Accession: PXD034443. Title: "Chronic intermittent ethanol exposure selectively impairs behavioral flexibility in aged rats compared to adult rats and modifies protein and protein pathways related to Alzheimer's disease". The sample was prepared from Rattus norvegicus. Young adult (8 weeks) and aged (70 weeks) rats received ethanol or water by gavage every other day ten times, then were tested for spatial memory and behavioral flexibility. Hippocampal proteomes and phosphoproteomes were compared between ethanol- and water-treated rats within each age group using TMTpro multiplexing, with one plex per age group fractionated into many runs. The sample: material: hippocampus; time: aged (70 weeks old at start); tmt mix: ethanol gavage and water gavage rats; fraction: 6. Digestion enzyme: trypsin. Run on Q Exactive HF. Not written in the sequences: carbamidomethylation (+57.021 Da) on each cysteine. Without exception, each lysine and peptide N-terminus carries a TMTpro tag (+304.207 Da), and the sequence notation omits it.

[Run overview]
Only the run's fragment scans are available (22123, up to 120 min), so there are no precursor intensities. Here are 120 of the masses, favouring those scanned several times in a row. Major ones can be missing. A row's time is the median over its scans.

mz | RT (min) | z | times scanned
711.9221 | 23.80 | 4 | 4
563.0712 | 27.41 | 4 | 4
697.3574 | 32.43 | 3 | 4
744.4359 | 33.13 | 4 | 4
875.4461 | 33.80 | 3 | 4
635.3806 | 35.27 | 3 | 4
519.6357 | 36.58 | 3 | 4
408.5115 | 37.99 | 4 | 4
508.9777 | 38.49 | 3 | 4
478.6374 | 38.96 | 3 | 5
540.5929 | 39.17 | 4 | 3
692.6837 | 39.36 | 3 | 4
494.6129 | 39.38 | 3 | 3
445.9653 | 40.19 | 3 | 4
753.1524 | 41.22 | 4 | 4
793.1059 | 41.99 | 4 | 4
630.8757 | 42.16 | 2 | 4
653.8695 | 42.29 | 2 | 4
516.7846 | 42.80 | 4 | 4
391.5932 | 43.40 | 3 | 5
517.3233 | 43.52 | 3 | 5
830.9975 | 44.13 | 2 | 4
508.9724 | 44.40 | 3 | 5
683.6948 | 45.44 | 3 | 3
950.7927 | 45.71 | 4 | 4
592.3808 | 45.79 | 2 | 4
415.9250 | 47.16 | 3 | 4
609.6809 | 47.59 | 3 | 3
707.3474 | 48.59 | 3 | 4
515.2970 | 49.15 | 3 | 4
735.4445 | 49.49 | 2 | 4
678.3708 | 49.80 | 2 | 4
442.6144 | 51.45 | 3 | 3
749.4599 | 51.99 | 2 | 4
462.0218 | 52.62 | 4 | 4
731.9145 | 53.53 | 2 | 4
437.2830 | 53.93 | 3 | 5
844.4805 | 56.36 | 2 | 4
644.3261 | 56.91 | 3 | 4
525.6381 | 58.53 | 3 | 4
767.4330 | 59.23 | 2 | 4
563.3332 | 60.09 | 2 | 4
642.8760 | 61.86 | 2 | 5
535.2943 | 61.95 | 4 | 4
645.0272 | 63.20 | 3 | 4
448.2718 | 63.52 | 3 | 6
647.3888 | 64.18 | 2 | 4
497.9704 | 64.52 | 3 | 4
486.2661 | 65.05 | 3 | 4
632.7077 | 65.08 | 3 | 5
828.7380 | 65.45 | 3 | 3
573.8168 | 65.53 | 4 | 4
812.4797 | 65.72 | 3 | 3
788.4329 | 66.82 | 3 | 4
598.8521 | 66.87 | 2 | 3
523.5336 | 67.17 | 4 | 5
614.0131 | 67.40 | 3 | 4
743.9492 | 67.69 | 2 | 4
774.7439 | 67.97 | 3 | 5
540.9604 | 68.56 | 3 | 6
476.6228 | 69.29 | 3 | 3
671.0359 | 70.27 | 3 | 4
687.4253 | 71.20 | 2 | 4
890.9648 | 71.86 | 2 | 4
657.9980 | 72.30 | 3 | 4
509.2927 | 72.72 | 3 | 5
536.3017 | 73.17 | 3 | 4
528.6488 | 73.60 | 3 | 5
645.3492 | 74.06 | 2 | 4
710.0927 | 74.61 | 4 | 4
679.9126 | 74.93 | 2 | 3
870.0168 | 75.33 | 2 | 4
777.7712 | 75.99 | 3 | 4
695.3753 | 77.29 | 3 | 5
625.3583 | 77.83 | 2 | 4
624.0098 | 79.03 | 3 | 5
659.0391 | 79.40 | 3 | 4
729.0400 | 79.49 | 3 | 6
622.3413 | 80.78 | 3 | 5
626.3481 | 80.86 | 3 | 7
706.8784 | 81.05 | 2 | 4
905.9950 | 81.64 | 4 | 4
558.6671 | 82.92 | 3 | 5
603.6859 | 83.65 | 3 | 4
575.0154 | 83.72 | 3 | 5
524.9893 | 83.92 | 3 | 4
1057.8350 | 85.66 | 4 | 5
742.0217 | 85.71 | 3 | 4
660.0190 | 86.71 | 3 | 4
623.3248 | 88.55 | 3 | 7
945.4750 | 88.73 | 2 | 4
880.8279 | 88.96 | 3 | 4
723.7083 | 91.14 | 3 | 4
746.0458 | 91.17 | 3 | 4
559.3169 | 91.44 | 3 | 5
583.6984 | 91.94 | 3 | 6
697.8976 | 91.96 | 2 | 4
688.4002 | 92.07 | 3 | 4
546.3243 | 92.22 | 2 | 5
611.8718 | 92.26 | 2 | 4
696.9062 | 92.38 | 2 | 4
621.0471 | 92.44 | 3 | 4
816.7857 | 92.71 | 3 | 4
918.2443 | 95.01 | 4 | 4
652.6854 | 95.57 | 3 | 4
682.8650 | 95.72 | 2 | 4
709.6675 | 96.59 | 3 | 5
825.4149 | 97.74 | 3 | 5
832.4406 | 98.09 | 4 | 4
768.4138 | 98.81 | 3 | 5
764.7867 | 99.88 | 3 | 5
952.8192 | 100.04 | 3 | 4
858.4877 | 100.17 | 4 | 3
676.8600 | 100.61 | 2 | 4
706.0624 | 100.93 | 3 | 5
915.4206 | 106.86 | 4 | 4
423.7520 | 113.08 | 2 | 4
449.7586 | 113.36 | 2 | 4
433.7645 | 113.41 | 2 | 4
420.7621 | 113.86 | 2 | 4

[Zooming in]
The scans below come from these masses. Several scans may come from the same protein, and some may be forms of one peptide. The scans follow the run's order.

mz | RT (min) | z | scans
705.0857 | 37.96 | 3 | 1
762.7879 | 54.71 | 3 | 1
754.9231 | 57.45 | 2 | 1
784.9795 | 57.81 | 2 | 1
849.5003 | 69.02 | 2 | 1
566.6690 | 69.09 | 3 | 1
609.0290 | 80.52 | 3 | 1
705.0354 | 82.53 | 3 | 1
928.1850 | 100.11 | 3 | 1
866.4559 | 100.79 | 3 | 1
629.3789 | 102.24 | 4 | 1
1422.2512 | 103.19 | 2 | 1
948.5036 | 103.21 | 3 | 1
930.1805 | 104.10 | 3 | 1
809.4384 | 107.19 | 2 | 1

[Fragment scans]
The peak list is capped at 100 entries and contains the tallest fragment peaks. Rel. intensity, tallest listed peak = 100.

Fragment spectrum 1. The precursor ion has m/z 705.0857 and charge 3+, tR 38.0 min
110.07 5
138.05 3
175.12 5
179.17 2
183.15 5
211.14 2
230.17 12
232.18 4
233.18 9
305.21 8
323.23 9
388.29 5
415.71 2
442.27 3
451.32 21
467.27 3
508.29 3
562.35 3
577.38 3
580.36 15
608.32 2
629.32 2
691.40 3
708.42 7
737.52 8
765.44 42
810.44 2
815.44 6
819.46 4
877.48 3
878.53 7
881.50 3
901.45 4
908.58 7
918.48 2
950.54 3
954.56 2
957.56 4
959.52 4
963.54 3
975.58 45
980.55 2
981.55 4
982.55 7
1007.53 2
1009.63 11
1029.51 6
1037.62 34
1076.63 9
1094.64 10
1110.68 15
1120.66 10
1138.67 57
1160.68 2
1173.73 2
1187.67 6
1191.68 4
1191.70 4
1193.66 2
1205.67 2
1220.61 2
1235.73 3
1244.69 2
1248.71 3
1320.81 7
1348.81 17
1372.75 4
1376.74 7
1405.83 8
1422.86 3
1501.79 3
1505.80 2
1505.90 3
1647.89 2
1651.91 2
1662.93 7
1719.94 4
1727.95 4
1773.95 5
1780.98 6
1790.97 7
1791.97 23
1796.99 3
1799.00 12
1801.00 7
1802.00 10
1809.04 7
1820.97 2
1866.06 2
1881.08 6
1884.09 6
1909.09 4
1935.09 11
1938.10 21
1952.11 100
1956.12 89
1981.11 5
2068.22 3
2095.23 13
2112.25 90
Explained peaks:
- y1, 451.32
- y2, 580.36
- y3, 708.42
- y4, 765.44
- y5, 878.53
- y6, 975.58
- y7, 1076.63
- y8, 1205.67
- y10, 1376.74
- b1, 737.52
- b3, 908.58
- b4, 1037.62
- b5, 1138.67
- b6, 1235.73
- b7, 1348.81
- b8, 1405.83
- b10, 1662.93
- y2-H2O, 562.35
- y3-NH3, 691.40
- y6-H2O, 957.56
- y8-H2O, 1187.67
- b5-H2O, 1120.66
- a4, 1009.63
- a5, 1110.68
- a7, 1320.81
- whole tag, 305.21
Hits:
#1 KGNETPLGQEK (prob. 0.99)

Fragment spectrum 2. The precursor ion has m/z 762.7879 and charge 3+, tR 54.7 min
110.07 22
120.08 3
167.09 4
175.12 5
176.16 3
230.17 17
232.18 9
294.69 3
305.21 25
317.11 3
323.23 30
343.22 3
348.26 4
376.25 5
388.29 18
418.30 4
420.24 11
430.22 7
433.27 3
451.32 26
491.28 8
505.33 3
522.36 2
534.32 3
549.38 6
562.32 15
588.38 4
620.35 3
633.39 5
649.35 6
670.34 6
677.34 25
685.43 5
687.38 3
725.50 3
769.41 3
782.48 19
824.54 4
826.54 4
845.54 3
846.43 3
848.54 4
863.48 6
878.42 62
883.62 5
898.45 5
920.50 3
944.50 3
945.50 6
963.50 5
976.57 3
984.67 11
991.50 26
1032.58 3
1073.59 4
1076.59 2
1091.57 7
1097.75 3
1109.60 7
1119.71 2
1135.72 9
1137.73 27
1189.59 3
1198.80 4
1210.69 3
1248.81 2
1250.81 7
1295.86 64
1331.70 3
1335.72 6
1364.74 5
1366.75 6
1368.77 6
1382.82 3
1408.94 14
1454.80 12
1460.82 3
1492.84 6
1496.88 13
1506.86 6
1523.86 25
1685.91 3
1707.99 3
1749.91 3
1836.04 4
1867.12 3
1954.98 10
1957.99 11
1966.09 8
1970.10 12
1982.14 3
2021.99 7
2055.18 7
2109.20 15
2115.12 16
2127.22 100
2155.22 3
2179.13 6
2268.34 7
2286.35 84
Explained peaks:
- y1, 451.32
- y2, 883.62
- y3, 984.67
- y4, 1097.75
- y4^2, 549.38
- y5, 1198.80
- y6, 1295.86
- y7, 1408.94
- y12, 1867.12
- b1, 420.24
- b2, 491.28
- b3, 562.32
- b4, 649.35
- b6, 878.42
- b7, 991.50
- b9, 1189.59
- b12, 1836.04
- a3, 534.32
- a7, 963.50
- prec, 2286.35
- internal SND, 317.11
- internal PTLTK, 845.54
- whole tag, 305.21
Hits:
#1 DAASNDIPTLTKK (prob. 0.99)

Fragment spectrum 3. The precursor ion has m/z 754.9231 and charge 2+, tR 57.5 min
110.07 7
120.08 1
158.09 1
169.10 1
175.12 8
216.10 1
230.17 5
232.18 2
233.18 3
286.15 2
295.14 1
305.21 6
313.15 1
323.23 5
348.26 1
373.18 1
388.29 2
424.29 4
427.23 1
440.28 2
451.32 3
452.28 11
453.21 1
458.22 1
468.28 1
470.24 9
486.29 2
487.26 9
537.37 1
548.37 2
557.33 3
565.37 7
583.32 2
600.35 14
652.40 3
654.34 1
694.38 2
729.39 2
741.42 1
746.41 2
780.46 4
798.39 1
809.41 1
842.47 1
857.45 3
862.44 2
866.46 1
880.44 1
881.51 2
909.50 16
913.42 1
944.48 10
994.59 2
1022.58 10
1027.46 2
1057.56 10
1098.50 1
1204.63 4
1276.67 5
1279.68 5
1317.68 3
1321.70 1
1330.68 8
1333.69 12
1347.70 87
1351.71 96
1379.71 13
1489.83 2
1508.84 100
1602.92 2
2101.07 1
Explained peaks:
- y1, 175.12
- y4, 487.26
- y5, 600.35
- y6, 729.39
- y7, 857.45
- y8, 944.48
- y9, 1057.56
- b1, 452.28
- b2, 565.37
- b3, 652.40
- b4, 780.46
- b5, 909.50
- b6, 1022.58
- y1-NH3, 158.09
- y2-NH3, 286.15
- y3-NH3, 373.18
- y4-NH3, 470.24
- y5-NH3, 583.32
- a1, 424.29
- a2, 537.37
- a5, 881.51
- a6, 994.59
- prec-NH3^2, 746.41
- prec, 1508.84
- internal PSQ-H2O, 295.14
- internal PSQ, 313.15
- internal ISQE, 458.22
- immonium F, 120.08
- whole tag, 305.21
Hits:
#1 FISQELPSQR (prob. 0.99)

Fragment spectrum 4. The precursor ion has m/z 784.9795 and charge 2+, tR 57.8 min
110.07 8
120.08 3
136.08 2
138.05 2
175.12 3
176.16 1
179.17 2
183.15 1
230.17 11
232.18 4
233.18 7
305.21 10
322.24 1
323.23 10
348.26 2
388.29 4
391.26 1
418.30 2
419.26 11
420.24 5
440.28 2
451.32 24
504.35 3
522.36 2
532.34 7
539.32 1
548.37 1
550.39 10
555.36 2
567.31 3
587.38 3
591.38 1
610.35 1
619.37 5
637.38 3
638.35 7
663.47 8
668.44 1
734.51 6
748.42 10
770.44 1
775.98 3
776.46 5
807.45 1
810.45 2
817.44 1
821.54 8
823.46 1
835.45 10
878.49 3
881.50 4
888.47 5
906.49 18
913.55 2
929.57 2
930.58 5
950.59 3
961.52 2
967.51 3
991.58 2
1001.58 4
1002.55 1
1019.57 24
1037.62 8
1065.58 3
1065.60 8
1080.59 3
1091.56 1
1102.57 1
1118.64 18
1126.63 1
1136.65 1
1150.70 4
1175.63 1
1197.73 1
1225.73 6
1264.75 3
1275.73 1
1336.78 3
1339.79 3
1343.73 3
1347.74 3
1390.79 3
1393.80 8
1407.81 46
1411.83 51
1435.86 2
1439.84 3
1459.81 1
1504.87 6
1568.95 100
Explained peaks:
- y1, 451.32
- y2, 550.39
- y3, 663.47
- y4, 734.51
- y5, 821.54
- y6, 950.59
- y7, 1037.62
- y8, 1150.70
- b1, 419.26
- b2, 532.34
- b3, 619.37
- b4, 748.42
- b5, 835.45
- b6, 906.49
- b7, 1019.57
- b8, 1118.64
- b5-H2O, 817.44
- b6-H2O, 888.47
- b7-NH3, 1002.55
- a1, 391.26
- a2, 504.35
- a3, 591.38
- a6, 878.49
- a7, 991.58
- prec-H2O^2, 775.98
- prec-NH3^2, 776.46
- prec, 1568.95
- whole tag, 305.21
Hits:
#1 NLSESALVK (prob. 0.99)

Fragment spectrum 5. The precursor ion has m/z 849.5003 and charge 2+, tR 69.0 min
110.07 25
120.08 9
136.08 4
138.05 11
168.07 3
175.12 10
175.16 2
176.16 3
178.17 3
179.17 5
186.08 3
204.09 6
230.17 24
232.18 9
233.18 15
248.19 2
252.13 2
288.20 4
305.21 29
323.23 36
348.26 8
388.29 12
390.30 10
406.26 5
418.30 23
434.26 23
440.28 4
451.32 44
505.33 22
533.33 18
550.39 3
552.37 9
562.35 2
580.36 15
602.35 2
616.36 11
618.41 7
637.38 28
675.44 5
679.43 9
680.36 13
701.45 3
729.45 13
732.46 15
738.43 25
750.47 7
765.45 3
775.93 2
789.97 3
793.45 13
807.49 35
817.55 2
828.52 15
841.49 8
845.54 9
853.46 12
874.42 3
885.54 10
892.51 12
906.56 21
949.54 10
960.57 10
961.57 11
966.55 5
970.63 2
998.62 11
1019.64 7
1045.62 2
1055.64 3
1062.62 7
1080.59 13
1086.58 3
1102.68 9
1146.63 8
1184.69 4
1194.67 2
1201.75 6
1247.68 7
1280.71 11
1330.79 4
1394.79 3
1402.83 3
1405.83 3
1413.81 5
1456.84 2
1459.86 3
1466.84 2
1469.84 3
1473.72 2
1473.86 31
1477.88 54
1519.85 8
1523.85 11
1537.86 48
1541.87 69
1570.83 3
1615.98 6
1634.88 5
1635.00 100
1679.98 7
Explained peaks:
- y1, 451.32
- y2, 552.37
- y4, 738.43
- y5, 853.46
- y6, 966.55
- y7, 1080.59
- y9, 1280.71
- b1, 418.30
- b2, 505.33
- b3, 618.41
- b4, 732.46
- b5, 845.54
- b6, 960.57
- b8, 1146.63
- b9, 1247.68
- b5-NH3, 828.52
- a1, 390.30
- whole tag, 305.21
- b6 isotope, 961.57
Hits:
#1 LSINIDGETK (prob. 0.99)

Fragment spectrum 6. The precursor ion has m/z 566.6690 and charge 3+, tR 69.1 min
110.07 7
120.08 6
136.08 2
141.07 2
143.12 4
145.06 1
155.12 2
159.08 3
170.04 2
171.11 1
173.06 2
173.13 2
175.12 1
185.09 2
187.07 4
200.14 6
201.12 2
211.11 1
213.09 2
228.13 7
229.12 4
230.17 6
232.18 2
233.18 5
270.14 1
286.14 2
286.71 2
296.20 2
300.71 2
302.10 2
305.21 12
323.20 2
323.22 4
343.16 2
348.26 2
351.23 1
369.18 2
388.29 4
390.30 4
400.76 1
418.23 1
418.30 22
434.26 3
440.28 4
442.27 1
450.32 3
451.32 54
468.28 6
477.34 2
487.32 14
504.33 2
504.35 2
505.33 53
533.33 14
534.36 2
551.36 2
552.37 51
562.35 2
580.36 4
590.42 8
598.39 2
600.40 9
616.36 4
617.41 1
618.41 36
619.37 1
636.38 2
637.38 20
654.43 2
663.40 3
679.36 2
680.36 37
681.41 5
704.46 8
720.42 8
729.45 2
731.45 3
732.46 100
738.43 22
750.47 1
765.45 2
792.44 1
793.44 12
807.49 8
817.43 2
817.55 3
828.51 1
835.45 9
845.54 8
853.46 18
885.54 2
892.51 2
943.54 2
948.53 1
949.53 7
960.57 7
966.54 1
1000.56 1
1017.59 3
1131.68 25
The same neutral mass as scan 5, in a different charge state and at about the same time. The peaks in common include that scan's b4, b5, b6, y1, y2, y4, y5 and y6.
Explained peaks:
- y1, 451.32
- y2, 552.37
- y3, 681.41
- y4, 738.43
- y5, 853.46
- y6, 966.54
- b1, 418.30
- b2, 505.33
- b3, 618.41
- b4, 732.46
- b5, 845.54
- b6, 960.57
- b7, 1017.59
- y2-H2O, 534.36
- y3-H2O, 663.40
- y4-H2O, 720.42
- y5-H2O, 835.45
- y5-H2O^2, 418.23
- y6-H2O, 948.53
- b2-H2O, 487.32
- b3-H2O, 600.40
- b5-NH3, 828.51
- b6-NH3, 943.54
- b7-NH3, 1000.56
- a1, 390.30
- a2, 477.34
- a3, 590.42
- a4, 704.46
- a5, 817.55
- internal DG-CO, 145.06
- internal GE-CO, 159.08
- internal DG, 173.06
- internal SI-CO, 173.13
- internal GE, 187.07
- internal IN-CO, 200.14
- internal SI, 201.12
- internal IN, 228.13
- internal ID, 229.12
- internal IDG, 286.14
- internal DGE, 302.10
- internal NID, 343.16
- whole tag, 305.21
Hits:
#1 LSINIDGETK (prob. 0.99)

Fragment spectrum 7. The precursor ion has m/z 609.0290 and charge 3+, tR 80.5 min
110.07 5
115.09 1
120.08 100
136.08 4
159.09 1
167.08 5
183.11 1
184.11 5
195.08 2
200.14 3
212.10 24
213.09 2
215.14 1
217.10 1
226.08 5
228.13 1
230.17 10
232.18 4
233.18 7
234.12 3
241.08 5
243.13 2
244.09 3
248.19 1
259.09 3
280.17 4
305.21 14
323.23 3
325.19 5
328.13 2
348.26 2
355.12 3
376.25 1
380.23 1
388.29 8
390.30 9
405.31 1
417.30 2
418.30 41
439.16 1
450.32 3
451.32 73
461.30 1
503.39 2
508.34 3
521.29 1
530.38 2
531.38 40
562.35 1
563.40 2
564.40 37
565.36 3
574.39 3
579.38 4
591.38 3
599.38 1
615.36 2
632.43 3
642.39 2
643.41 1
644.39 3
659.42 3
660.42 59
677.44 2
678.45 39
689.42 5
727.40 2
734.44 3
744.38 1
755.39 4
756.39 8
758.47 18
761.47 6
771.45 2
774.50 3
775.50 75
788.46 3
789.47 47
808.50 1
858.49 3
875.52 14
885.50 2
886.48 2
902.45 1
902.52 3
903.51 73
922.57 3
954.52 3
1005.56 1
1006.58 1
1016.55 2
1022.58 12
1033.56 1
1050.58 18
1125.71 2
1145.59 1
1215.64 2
Explained peaks:
- y1, 451.32
- y2, 564.40
- y3, 678.45
- y4, 775.50
- y5, 922.57
- b1, 418.30
- b2, 531.38
- b3, 660.42
- b4, 789.47
- b5, 903.51
- b6, 1050.58
- y4-NH3, 758.47
- b4-H2O, 771.45
- b5-H2O, 885.50
- b5-NH3, 886.48
- b6-NH3, 1033.56
- a1, 390.30
- a2, 503.39
- a3, 632.43
- a4, 761.47
- a5, 875.52
- a6, 1022.58
- internal PN-CO, 184.11
- internal NL-CO, 200.14
- internal PN, 212.10
- internal IE-CO, 215.14
- internal EN-H2O, 226.08
- internal NL, 228.13
- internal EE-H2O, 241.08
- internal IE, 243.13
- internal EN, 244.09
- internal EE, 259.09
- internal PNL, 325.19
- immonium F, 120.08
- whole tag, 305.21
Hits:
#1 IIEENFPNLK (prob. 0.50)
#2 IIEENFPNIK (prob. 0.50)
I/L variants: identical fragment masses.

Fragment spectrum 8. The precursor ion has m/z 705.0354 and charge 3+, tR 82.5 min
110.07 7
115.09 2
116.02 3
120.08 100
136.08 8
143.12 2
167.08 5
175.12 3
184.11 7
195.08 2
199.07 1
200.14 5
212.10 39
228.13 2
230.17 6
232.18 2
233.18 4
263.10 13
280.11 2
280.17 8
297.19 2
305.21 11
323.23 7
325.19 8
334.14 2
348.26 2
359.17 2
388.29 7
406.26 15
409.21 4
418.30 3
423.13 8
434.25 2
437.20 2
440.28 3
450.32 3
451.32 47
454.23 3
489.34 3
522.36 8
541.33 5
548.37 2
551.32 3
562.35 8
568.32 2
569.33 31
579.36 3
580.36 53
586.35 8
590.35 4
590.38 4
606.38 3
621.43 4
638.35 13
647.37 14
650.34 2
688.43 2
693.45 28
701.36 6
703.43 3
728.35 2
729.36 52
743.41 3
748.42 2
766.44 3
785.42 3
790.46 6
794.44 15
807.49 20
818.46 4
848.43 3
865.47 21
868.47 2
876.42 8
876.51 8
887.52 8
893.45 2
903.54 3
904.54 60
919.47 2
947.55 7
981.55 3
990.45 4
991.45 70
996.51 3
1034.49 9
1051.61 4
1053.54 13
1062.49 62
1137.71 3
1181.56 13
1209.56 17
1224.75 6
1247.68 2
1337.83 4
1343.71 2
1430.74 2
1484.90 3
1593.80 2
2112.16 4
Explained peaks:
- y1, 451.32
- y2, 580.36
- y3, 693.45
- y4, 807.49
- y5, 904.54
- y6, 1051.61
- b1, 406.26
- b2, 569.33
- b3, 729.36
- b4, 876.42
- b5, 991.45
- b6, 1062.49
- b7, 1209.56
- y2-H2O, 562.35
- y4-NH3, 790.46
- y5-NH3, 887.52
- b2-H2O, 551.32
- a2, 541.33
- a3, 701.36
- a4, 848.43
- a6, 1034.49
- a7, 1181.56
- internal PN-CO, 184.11
- internal NI-CO, 200.14
- internal PN, 212.10
- internal NI, 228.13
- internal FD, 263.10
- internal PNI, 325.19
- internal FDA, 334.14
- internal FPN, 359.17
- internal CFD, 423.13
- internal PNIE, 454.23
- immonium F, 120.08
- immonium Y, 136.08
- whole tag, 305.21
Hits:
#1 TYCFDAFPNIEK (prob. 0.99)

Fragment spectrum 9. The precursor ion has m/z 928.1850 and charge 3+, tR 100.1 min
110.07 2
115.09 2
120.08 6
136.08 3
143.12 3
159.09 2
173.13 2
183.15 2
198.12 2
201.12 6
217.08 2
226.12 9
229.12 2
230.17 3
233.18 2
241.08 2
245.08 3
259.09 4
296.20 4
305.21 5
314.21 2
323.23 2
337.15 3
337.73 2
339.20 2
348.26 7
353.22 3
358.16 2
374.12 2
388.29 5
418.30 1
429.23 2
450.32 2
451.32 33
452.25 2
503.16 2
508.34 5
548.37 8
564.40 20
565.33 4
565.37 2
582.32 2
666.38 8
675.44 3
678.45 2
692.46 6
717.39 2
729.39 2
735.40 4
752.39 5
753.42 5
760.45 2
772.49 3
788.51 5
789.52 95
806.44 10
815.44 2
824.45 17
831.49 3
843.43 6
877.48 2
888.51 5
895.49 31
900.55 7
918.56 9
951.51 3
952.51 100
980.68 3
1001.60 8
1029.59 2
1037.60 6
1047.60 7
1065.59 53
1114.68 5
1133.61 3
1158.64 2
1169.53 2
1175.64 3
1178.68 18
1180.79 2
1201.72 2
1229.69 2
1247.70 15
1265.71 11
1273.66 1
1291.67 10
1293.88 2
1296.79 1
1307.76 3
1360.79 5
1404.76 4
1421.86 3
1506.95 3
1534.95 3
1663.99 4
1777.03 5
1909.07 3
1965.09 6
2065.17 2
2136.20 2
Explained peaks:
- y1, 451.32
- y2, 564.40
- y3, 692.46
- y4, 789.52
- y5, 918.56
- y6, 1047.60
- y8, 1291.67
- y9, 1404.76
- b1, 452.25
- b2, 565.33
- b3, 666.38
- b4, 753.42
- b5, 824.45
- b6, 895.49
- b7, 952.51
- b8, 1065.59
- b9, 1178.68
- b10, 1265.71
- y3-NH3, 675.44
- y4-NH3, 772.49
- y5-H2O, 900.55
- y6-H2O, 1029.59
- y7-H2O, 1158.64
- y8-H2O, 1273.66
- b4-H2O, 735.40
- b5-CH4SO, 760.45
- b5-H2O, 806.44
- b6-CH4SO, 831.49
- b6-H2O, 877.48
- b7-CH4SO, 888.51
- b8-CH4SO, 1001.60
- b9-CH4SO, 1114.68
- b10-CH4SO, 1201.72
- b10-H2O, 1247.70
- b11-H2O, 1360.79
- a8, 1037.60
- internal IS-CO, 173.13
- internal PQ-CO, 198.12
- internal IS, 201.12
- internal DE-CO, 217.08
- internal PQ, 226.12
- internal LD, 229.12
- internal EE-H2O, 241.08
- internal DE, 245.08
- internal EE, 259.09
- internal IIS-H2O, 296.20
- internal IIS, 314.21
- internal PQL, 339.20
- internal LDE, 358.16
- internal DEE, 374.12
- internal SLLD, 429.23
- internal DEEE, 503.16
- whole tag, 305.21
Hits:
#1 M[+15.9949]ITSAAGIISLLDEEEPQLK (prob. 0.99)

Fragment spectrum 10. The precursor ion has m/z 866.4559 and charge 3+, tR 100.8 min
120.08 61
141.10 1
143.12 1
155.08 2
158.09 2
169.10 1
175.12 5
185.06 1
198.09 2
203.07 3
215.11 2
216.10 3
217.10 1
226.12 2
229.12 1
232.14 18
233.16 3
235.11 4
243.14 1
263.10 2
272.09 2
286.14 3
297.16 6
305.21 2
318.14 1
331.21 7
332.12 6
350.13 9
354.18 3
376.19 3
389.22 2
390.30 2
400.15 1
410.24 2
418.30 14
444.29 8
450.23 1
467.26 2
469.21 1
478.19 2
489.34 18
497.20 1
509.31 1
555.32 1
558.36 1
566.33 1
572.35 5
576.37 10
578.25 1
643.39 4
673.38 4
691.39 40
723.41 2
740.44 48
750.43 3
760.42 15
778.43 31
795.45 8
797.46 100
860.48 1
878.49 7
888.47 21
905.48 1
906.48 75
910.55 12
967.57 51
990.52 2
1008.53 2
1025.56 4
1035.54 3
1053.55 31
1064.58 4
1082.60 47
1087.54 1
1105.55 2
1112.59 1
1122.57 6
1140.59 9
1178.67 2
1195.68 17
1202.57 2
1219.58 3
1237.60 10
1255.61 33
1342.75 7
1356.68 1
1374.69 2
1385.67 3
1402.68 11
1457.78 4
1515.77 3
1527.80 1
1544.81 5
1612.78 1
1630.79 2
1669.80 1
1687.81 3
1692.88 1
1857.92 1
Explained peaks:
- y1, 175.12
- y2, 232.14
- y3, 331.21
- y4, 444.29
- y5, 572.35
- y6, 643.39
- y7, 740.44
- y8, 797.46
- y9, 910.55
- y10, 967.57
- y11, 1082.60
- y12, 1195.68
- y13, 1342.75
- y14, 1457.78
- y15, 1544.81
- b1, 418.30
- b2, 489.34
- b3, 576.37
- b4, 691.39
- b5, 778.43
- b6, 906.48
- b7, 1053.55
- b8, 1140.59
- b9, 1255.61
- b10, 1402.68
- b11, 1515.77
- b12, 1630.79
- b13, 1687.81
- b15, 1857.92
- y1-NH3, 158.09
- y2-NH3, 215.11
- y5-NH3, 555.32
- y7-NH3, 723.41
- y11-H2O, 1064.58
- b3-H2O, 558.36
- b4-H2O, 673.38
- b5-H2O, 760.42
- b6-H2O, 888.47
- b7-H2O, 1035.54
- b8-H2O, 1122.57
- b9-H2O, 1237.60
- b12-H2O, 1612.78
- b13-H2O, 1669.80
- a1, 390.30
- a5, 750.43
- a6, 878.49
- a7, 1025.56
- a8, 1112.59
- a10, 1374.69
- internal PA-CO, 141.10
- internal GP, 155.08
- internal PA, 169.10
- internal SD-H2O, 185.06
- internal SQ-H2O, 198.09
- internal SD, 203.07
- internal SQ, 216.10
- internal FS-H2O, 217.10
- internal GPA, 226.12
- internal LD, 229.12
- internal FS, 235.11
- internal DF, 263.10
- internal LDG, 286.14
- internal PAQ, 297.16
- internal FSD-H2O, 332.12
- internal FSD, 350.13
- internal GPAQ, 354.18
- internal DFL, 376.19
- internal PAQL, 410.24
- internal DSQF, 478.19
- internal FSDF, 497.20
- internal PAQLV, 509.31
- internal PAQLVG, 566.33
- immonium F, 120.08
- whole tag, 305.21
Hits:
#1 LASDSQFSDFLDGLGPAQLVGR (prob. 0.99)

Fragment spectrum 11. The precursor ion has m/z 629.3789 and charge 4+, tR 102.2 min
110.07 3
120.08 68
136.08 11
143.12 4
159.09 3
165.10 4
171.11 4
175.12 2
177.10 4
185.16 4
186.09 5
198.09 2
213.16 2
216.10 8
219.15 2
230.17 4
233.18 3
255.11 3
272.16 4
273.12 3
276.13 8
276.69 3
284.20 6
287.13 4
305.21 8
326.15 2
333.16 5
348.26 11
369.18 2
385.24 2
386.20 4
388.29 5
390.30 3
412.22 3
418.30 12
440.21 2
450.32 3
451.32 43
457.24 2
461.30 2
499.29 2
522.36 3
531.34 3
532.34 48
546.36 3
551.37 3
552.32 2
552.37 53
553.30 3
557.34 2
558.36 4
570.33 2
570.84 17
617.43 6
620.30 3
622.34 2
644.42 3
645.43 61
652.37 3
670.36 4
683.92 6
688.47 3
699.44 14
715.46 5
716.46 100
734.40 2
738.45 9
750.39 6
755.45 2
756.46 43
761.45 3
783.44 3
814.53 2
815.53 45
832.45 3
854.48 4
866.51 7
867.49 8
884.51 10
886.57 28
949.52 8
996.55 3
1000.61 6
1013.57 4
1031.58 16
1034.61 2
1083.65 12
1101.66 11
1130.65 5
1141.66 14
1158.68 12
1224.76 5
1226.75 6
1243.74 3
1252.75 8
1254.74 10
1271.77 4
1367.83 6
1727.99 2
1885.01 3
Explained peaks:
- y1, 451.32
- y2, 552.37
- y2^2, 276.69
- y3, 699.44
- y4, 756.46
- y5, 884.51
- y6, 1031.58
- y7, 1130.65
- y8, 1243.74
- b1, 418.30
- b2, 532.34
- b3, 645.43
- b4, 716.46
- b5, 815.53
- b6, 886.57
- b7, 1000.61
- b8, 1101.66
- b9, 1158.68
- b10, 1271.77
- y4-H2O, 738.45
- y5-H2O, 866.51
- y5-NH3, 867.49
- y6-H2O, 1013.57
- b8-H2O, 1083.65
- b9-NH3, 1141.66
- b10-NH3, 1254.74
- b11-NH3, 1367.83
- a1, 390.30
- a3, 617.43
- a4, 688.47
- internal AV-CO, 143.12
- internal AV, 171.11
- internal LV-CO, 185.16
- internal AN, 186.09
- internal NT-H2O, 198.09
- internal LV, 213.16
- internal NT, 216.10
- internal NTG-H2O, 255.11
- internal TGI, 272.16
- internal NTG, 273.12
- internal FQ, 276.13
- internal LAV, 284.20
- internal ANT, 287.13
- internal FQG, 333.16
- internal TGIL, 385.24
- internal VANT, 386.20
- immonium F, 120.08
- whole tag, 305.21
Hits:
#1 INLAVANTGILVFQGFTK (prob. 0.99)

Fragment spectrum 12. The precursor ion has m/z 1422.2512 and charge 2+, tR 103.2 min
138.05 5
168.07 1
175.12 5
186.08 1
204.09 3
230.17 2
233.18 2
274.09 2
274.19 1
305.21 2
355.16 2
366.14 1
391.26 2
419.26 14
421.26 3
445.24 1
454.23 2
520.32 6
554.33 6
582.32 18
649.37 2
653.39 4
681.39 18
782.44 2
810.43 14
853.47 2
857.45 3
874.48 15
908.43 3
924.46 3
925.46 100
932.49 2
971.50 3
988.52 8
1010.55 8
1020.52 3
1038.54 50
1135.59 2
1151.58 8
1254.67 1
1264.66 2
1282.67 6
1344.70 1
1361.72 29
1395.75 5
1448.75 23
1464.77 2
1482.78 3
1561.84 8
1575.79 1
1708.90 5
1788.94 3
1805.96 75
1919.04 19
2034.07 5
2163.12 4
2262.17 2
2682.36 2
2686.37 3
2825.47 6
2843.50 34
Explained peaks:
- y1, 175.12
- y2, 274.19
- y3, 421.26
- y4, 520.32
- y5, 649.37
- y7, 874.48
- y8, 988.52
- y9, 1151.58
- y10, 1264.66
- y11, 1361.72
- y12, 1448.75
- y13, 1561.84
- y14, 1708.90
- y15, 1805.96
- y16, 1919.04
- y17, 2034.07
- y18, 2163.12
- y19, 2262.17
- b1, 419.26
- b2, 582.32
- b3, 681.39
- b4, 810.43
- b5, 925.46
- b6, 1038.54
- b7, 1135.59
- b8, 1282.67
- b9, 1395.75
- b10, 1482.78
- y7-NH3, 857.45
- y8-NH3, 971.50
- y11-NH3, 1344.70
- y15-NH3, 1788.94
- b5-NH3, 908.43
- b6-H2O, 1020.52
- b10-H2O, 1464.77
- a1, 391.26
- a2, 554.33
- a3, 653.39
- a4, 782.44
- a6, 1010.55
- a8, 1254.67
- prec, 2843.50
- internal PQE, 355.16
- internal PFLS, 445.24
- internal PQEV, 454.23
- whole tag, 305.21
Hits:
#1 NYVEDIPFLSPIYNPQEVFVR (prob. 0.99)

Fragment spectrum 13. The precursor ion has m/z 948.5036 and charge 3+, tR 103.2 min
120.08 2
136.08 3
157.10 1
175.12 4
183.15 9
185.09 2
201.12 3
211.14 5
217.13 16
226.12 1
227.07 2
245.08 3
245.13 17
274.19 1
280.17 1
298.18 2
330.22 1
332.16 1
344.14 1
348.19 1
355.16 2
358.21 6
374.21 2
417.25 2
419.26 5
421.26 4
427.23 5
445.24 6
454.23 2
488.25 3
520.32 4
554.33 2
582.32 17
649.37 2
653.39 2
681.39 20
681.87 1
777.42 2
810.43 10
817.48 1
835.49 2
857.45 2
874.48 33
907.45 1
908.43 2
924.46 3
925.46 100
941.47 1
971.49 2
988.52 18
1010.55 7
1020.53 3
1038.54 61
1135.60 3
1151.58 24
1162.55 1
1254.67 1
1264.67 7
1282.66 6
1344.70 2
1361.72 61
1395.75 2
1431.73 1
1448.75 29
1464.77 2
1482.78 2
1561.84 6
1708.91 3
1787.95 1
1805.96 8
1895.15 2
The same neutral mass as scan 12, in a different charge state and at about the same time. The peaks in common include that scan's y8, y9, y10, y11, y12, y13, y14 and y15.
Explained peaks:
- y1, 175.12
- y2, 274.19
- y3, 421.26
- y4, 520.32
- y5, 649.37
- y6, 777.42
- y7, 874.48
- y8, 988.52
- y9, 1151.58
- y10, 1264.67
- y11, 1361.72
- y12, 1448.75
- y13, 1561.84
- y14, 1708.91
- y15, 1805.96
- b1, 419.26
- b2, 582.32
- b3, 681.39
- b4, 810.43
- b5, 925.46
- b6, 1038.54
- b7, 1135.60
- b8, 1282.66
- b9, 1395.75
- b10, 1482.78
- y7-NH3, 857.45
- y8-NH3, 971.49
- y11-NH3, 1344.70
- y12-NH3, 1431.73
- y15-H2O, 1787.95
- b5-H2O, 907.45
- b5-NH3, 908.43
- b6-H2O, 1020.53
- b10-H2O, 1464.77
- a2, 554.33
- a3, 653.39
- a6, 1010.55
- a8, 1254.67
- internal SP-CO, 157.10
- internal IP-CO, 183.15
- internal SP, 185.09
- internal LS, 201.12
- internal IP, 211.14
- internal PF-CO, 217.13
- internal PQ, 226.12
- internal ED-H2O, 227.07
- internal ED, 245.08
- internal PF, 245.13
- internal LSP-H2O, 280.17
- internal LSP, 298.18
- internal VED, 344.14
- internal FLS, 348.19
- internal PQE, 355.16
- internal IPF, 358.21
- internal PIY, 374.21
- internal PFLS, 445.24
- internal PQEV, 454.23
- internal PIYN, 488.25
- immonium F, 120.08
- immonium Y, 136.08
Hits:
#1 NYVEDIPFLSPIYNPQEVFVR (prob. 0.99)

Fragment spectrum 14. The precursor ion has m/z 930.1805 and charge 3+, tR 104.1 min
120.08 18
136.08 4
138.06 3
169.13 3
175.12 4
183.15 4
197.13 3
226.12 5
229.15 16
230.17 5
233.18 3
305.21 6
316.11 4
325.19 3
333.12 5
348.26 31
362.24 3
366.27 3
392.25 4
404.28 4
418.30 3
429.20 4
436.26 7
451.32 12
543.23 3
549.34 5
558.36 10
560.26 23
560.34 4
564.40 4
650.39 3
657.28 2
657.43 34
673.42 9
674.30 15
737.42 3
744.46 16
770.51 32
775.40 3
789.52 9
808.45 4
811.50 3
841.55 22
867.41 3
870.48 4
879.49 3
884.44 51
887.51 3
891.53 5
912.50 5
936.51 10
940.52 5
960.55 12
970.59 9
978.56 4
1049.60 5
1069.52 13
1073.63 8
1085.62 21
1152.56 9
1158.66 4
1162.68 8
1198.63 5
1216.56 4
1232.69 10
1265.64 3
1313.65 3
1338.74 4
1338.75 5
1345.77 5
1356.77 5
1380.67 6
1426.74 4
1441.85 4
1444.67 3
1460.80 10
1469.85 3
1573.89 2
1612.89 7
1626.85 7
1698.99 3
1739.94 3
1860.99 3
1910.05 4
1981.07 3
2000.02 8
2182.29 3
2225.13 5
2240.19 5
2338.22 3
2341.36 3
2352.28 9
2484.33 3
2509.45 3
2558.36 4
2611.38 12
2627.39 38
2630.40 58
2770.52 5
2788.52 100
Explained peaks:
- y1, 451.32
- y2, 564.40
- y4, 789.52
- y8, 1313.65
- y9, 1426.74
- y11, 1626.85
- y12, 1739.94
- y12^2, 870.48
- y14, 1910.05
- y15, 1981.07
- y18, 2240.19
- b1, 436.26
- b2, 549.34
- b3, 650.39
- b4, 737.42
- b5, 808.45
- b6, 879.49
- b7, 936.51
- b8, 1049.60
- b9, 1162.68
- b13, 1612.89
- b16, 2000.02
- b18, 2225.13
- b19, 2338.22
- prec, 2788.52
- whole tag, 305.21
Hits:
#1 MITSAAGIISLLDEEEPQLK + a sodium ion in place of a proton (+21.982 Da) (site open) (prob. 0.40)
#2 another sequence or form (prob. 0.60)

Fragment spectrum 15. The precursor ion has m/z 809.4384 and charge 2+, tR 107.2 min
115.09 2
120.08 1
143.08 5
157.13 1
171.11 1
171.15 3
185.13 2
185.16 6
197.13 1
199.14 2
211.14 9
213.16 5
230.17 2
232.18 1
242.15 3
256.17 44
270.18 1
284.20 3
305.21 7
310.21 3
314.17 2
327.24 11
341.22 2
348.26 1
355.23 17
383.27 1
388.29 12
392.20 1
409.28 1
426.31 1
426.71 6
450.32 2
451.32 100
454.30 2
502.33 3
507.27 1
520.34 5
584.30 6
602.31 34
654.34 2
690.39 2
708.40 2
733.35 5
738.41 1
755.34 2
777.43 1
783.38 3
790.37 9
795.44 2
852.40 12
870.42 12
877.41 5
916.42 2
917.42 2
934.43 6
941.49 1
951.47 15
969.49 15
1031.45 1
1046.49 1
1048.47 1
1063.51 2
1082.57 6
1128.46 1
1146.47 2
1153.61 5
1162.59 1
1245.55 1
Explained peaks:
- b2, 507.27
- b3, 654.34
- b4, 783.38
- b5, 870.42
- b6, 969.49
- b7, 1082.57
- b8, 1153.61
- b5-H2O, 852.40
- b6-H2O, 951.47
- a6, 941.49
- immonium F, 120.08
- whole tag, 305.21
Hits:
#1 SDFESVLALVAY (prob. 0.99)

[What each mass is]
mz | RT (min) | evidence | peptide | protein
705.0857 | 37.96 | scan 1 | KGNETPLGQEK | Palm3
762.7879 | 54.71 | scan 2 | DAASNDIPTLTKK | Rtn4
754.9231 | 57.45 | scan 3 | FISQELPSQR | Abhd17a
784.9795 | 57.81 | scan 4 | NLSESALVK | Park7
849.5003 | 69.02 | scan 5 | LSINIDGETK | LINE-1 retrotransposable element ORF1 protein (Q6TXE2)
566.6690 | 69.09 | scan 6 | LSINIDGETK | LINE-1 retrotransposable element ORF1 protein (Q6TXE2)
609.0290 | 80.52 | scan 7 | IIEENFPNLK (I or L uncertain) | LINE-1 retrotransposable element ORF1 protein (Q6TXE2)
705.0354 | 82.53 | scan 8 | TYCFDAFPNIEK | Abhd17a
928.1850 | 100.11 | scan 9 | M[+15.9949]ITSAAGIISLLDEEEPQLK | Psmd1
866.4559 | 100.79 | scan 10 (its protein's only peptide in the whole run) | LASDSQFSDFLDGLGPAQLVGR | Rims2 (rests on one peptide)
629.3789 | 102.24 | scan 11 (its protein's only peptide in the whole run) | INLAVANTGILVFQGFTK | Farp1 (rests on one peptide)
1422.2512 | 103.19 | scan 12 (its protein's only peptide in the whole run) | NYVEDIPFLSPIYNPQEVFVR | Acp6 (rests on one peptide)
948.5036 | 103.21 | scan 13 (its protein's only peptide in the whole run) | NYVEDIPFLSPIYNPQEVFVR | Acp6 (rests on one peptide)
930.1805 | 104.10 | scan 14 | MITSAAGIISLLDEEEPQLK and a sodium ion in place of a proton (+21.982 Da), position not fixed by the fragments (only a guess) | Psmd1, if the peptide is right
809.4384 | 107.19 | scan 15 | SDFESVLALVAY | Nckipsd

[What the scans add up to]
- Scans 3 and 8: 2 peptides of Alpha/beta hydrolase domain-containing protein 17A (Abhd17a, Q5XIJ5). These scans cover residues 228-239 and 300-309 of its 310 residues.
- Scans 5, 6 and 7: 2 peptides of LINE-1 retrotransposable element ORF1 protein (Q6TXE2). These scans cover residues 733-742 and 838-847 of its 2321 residues.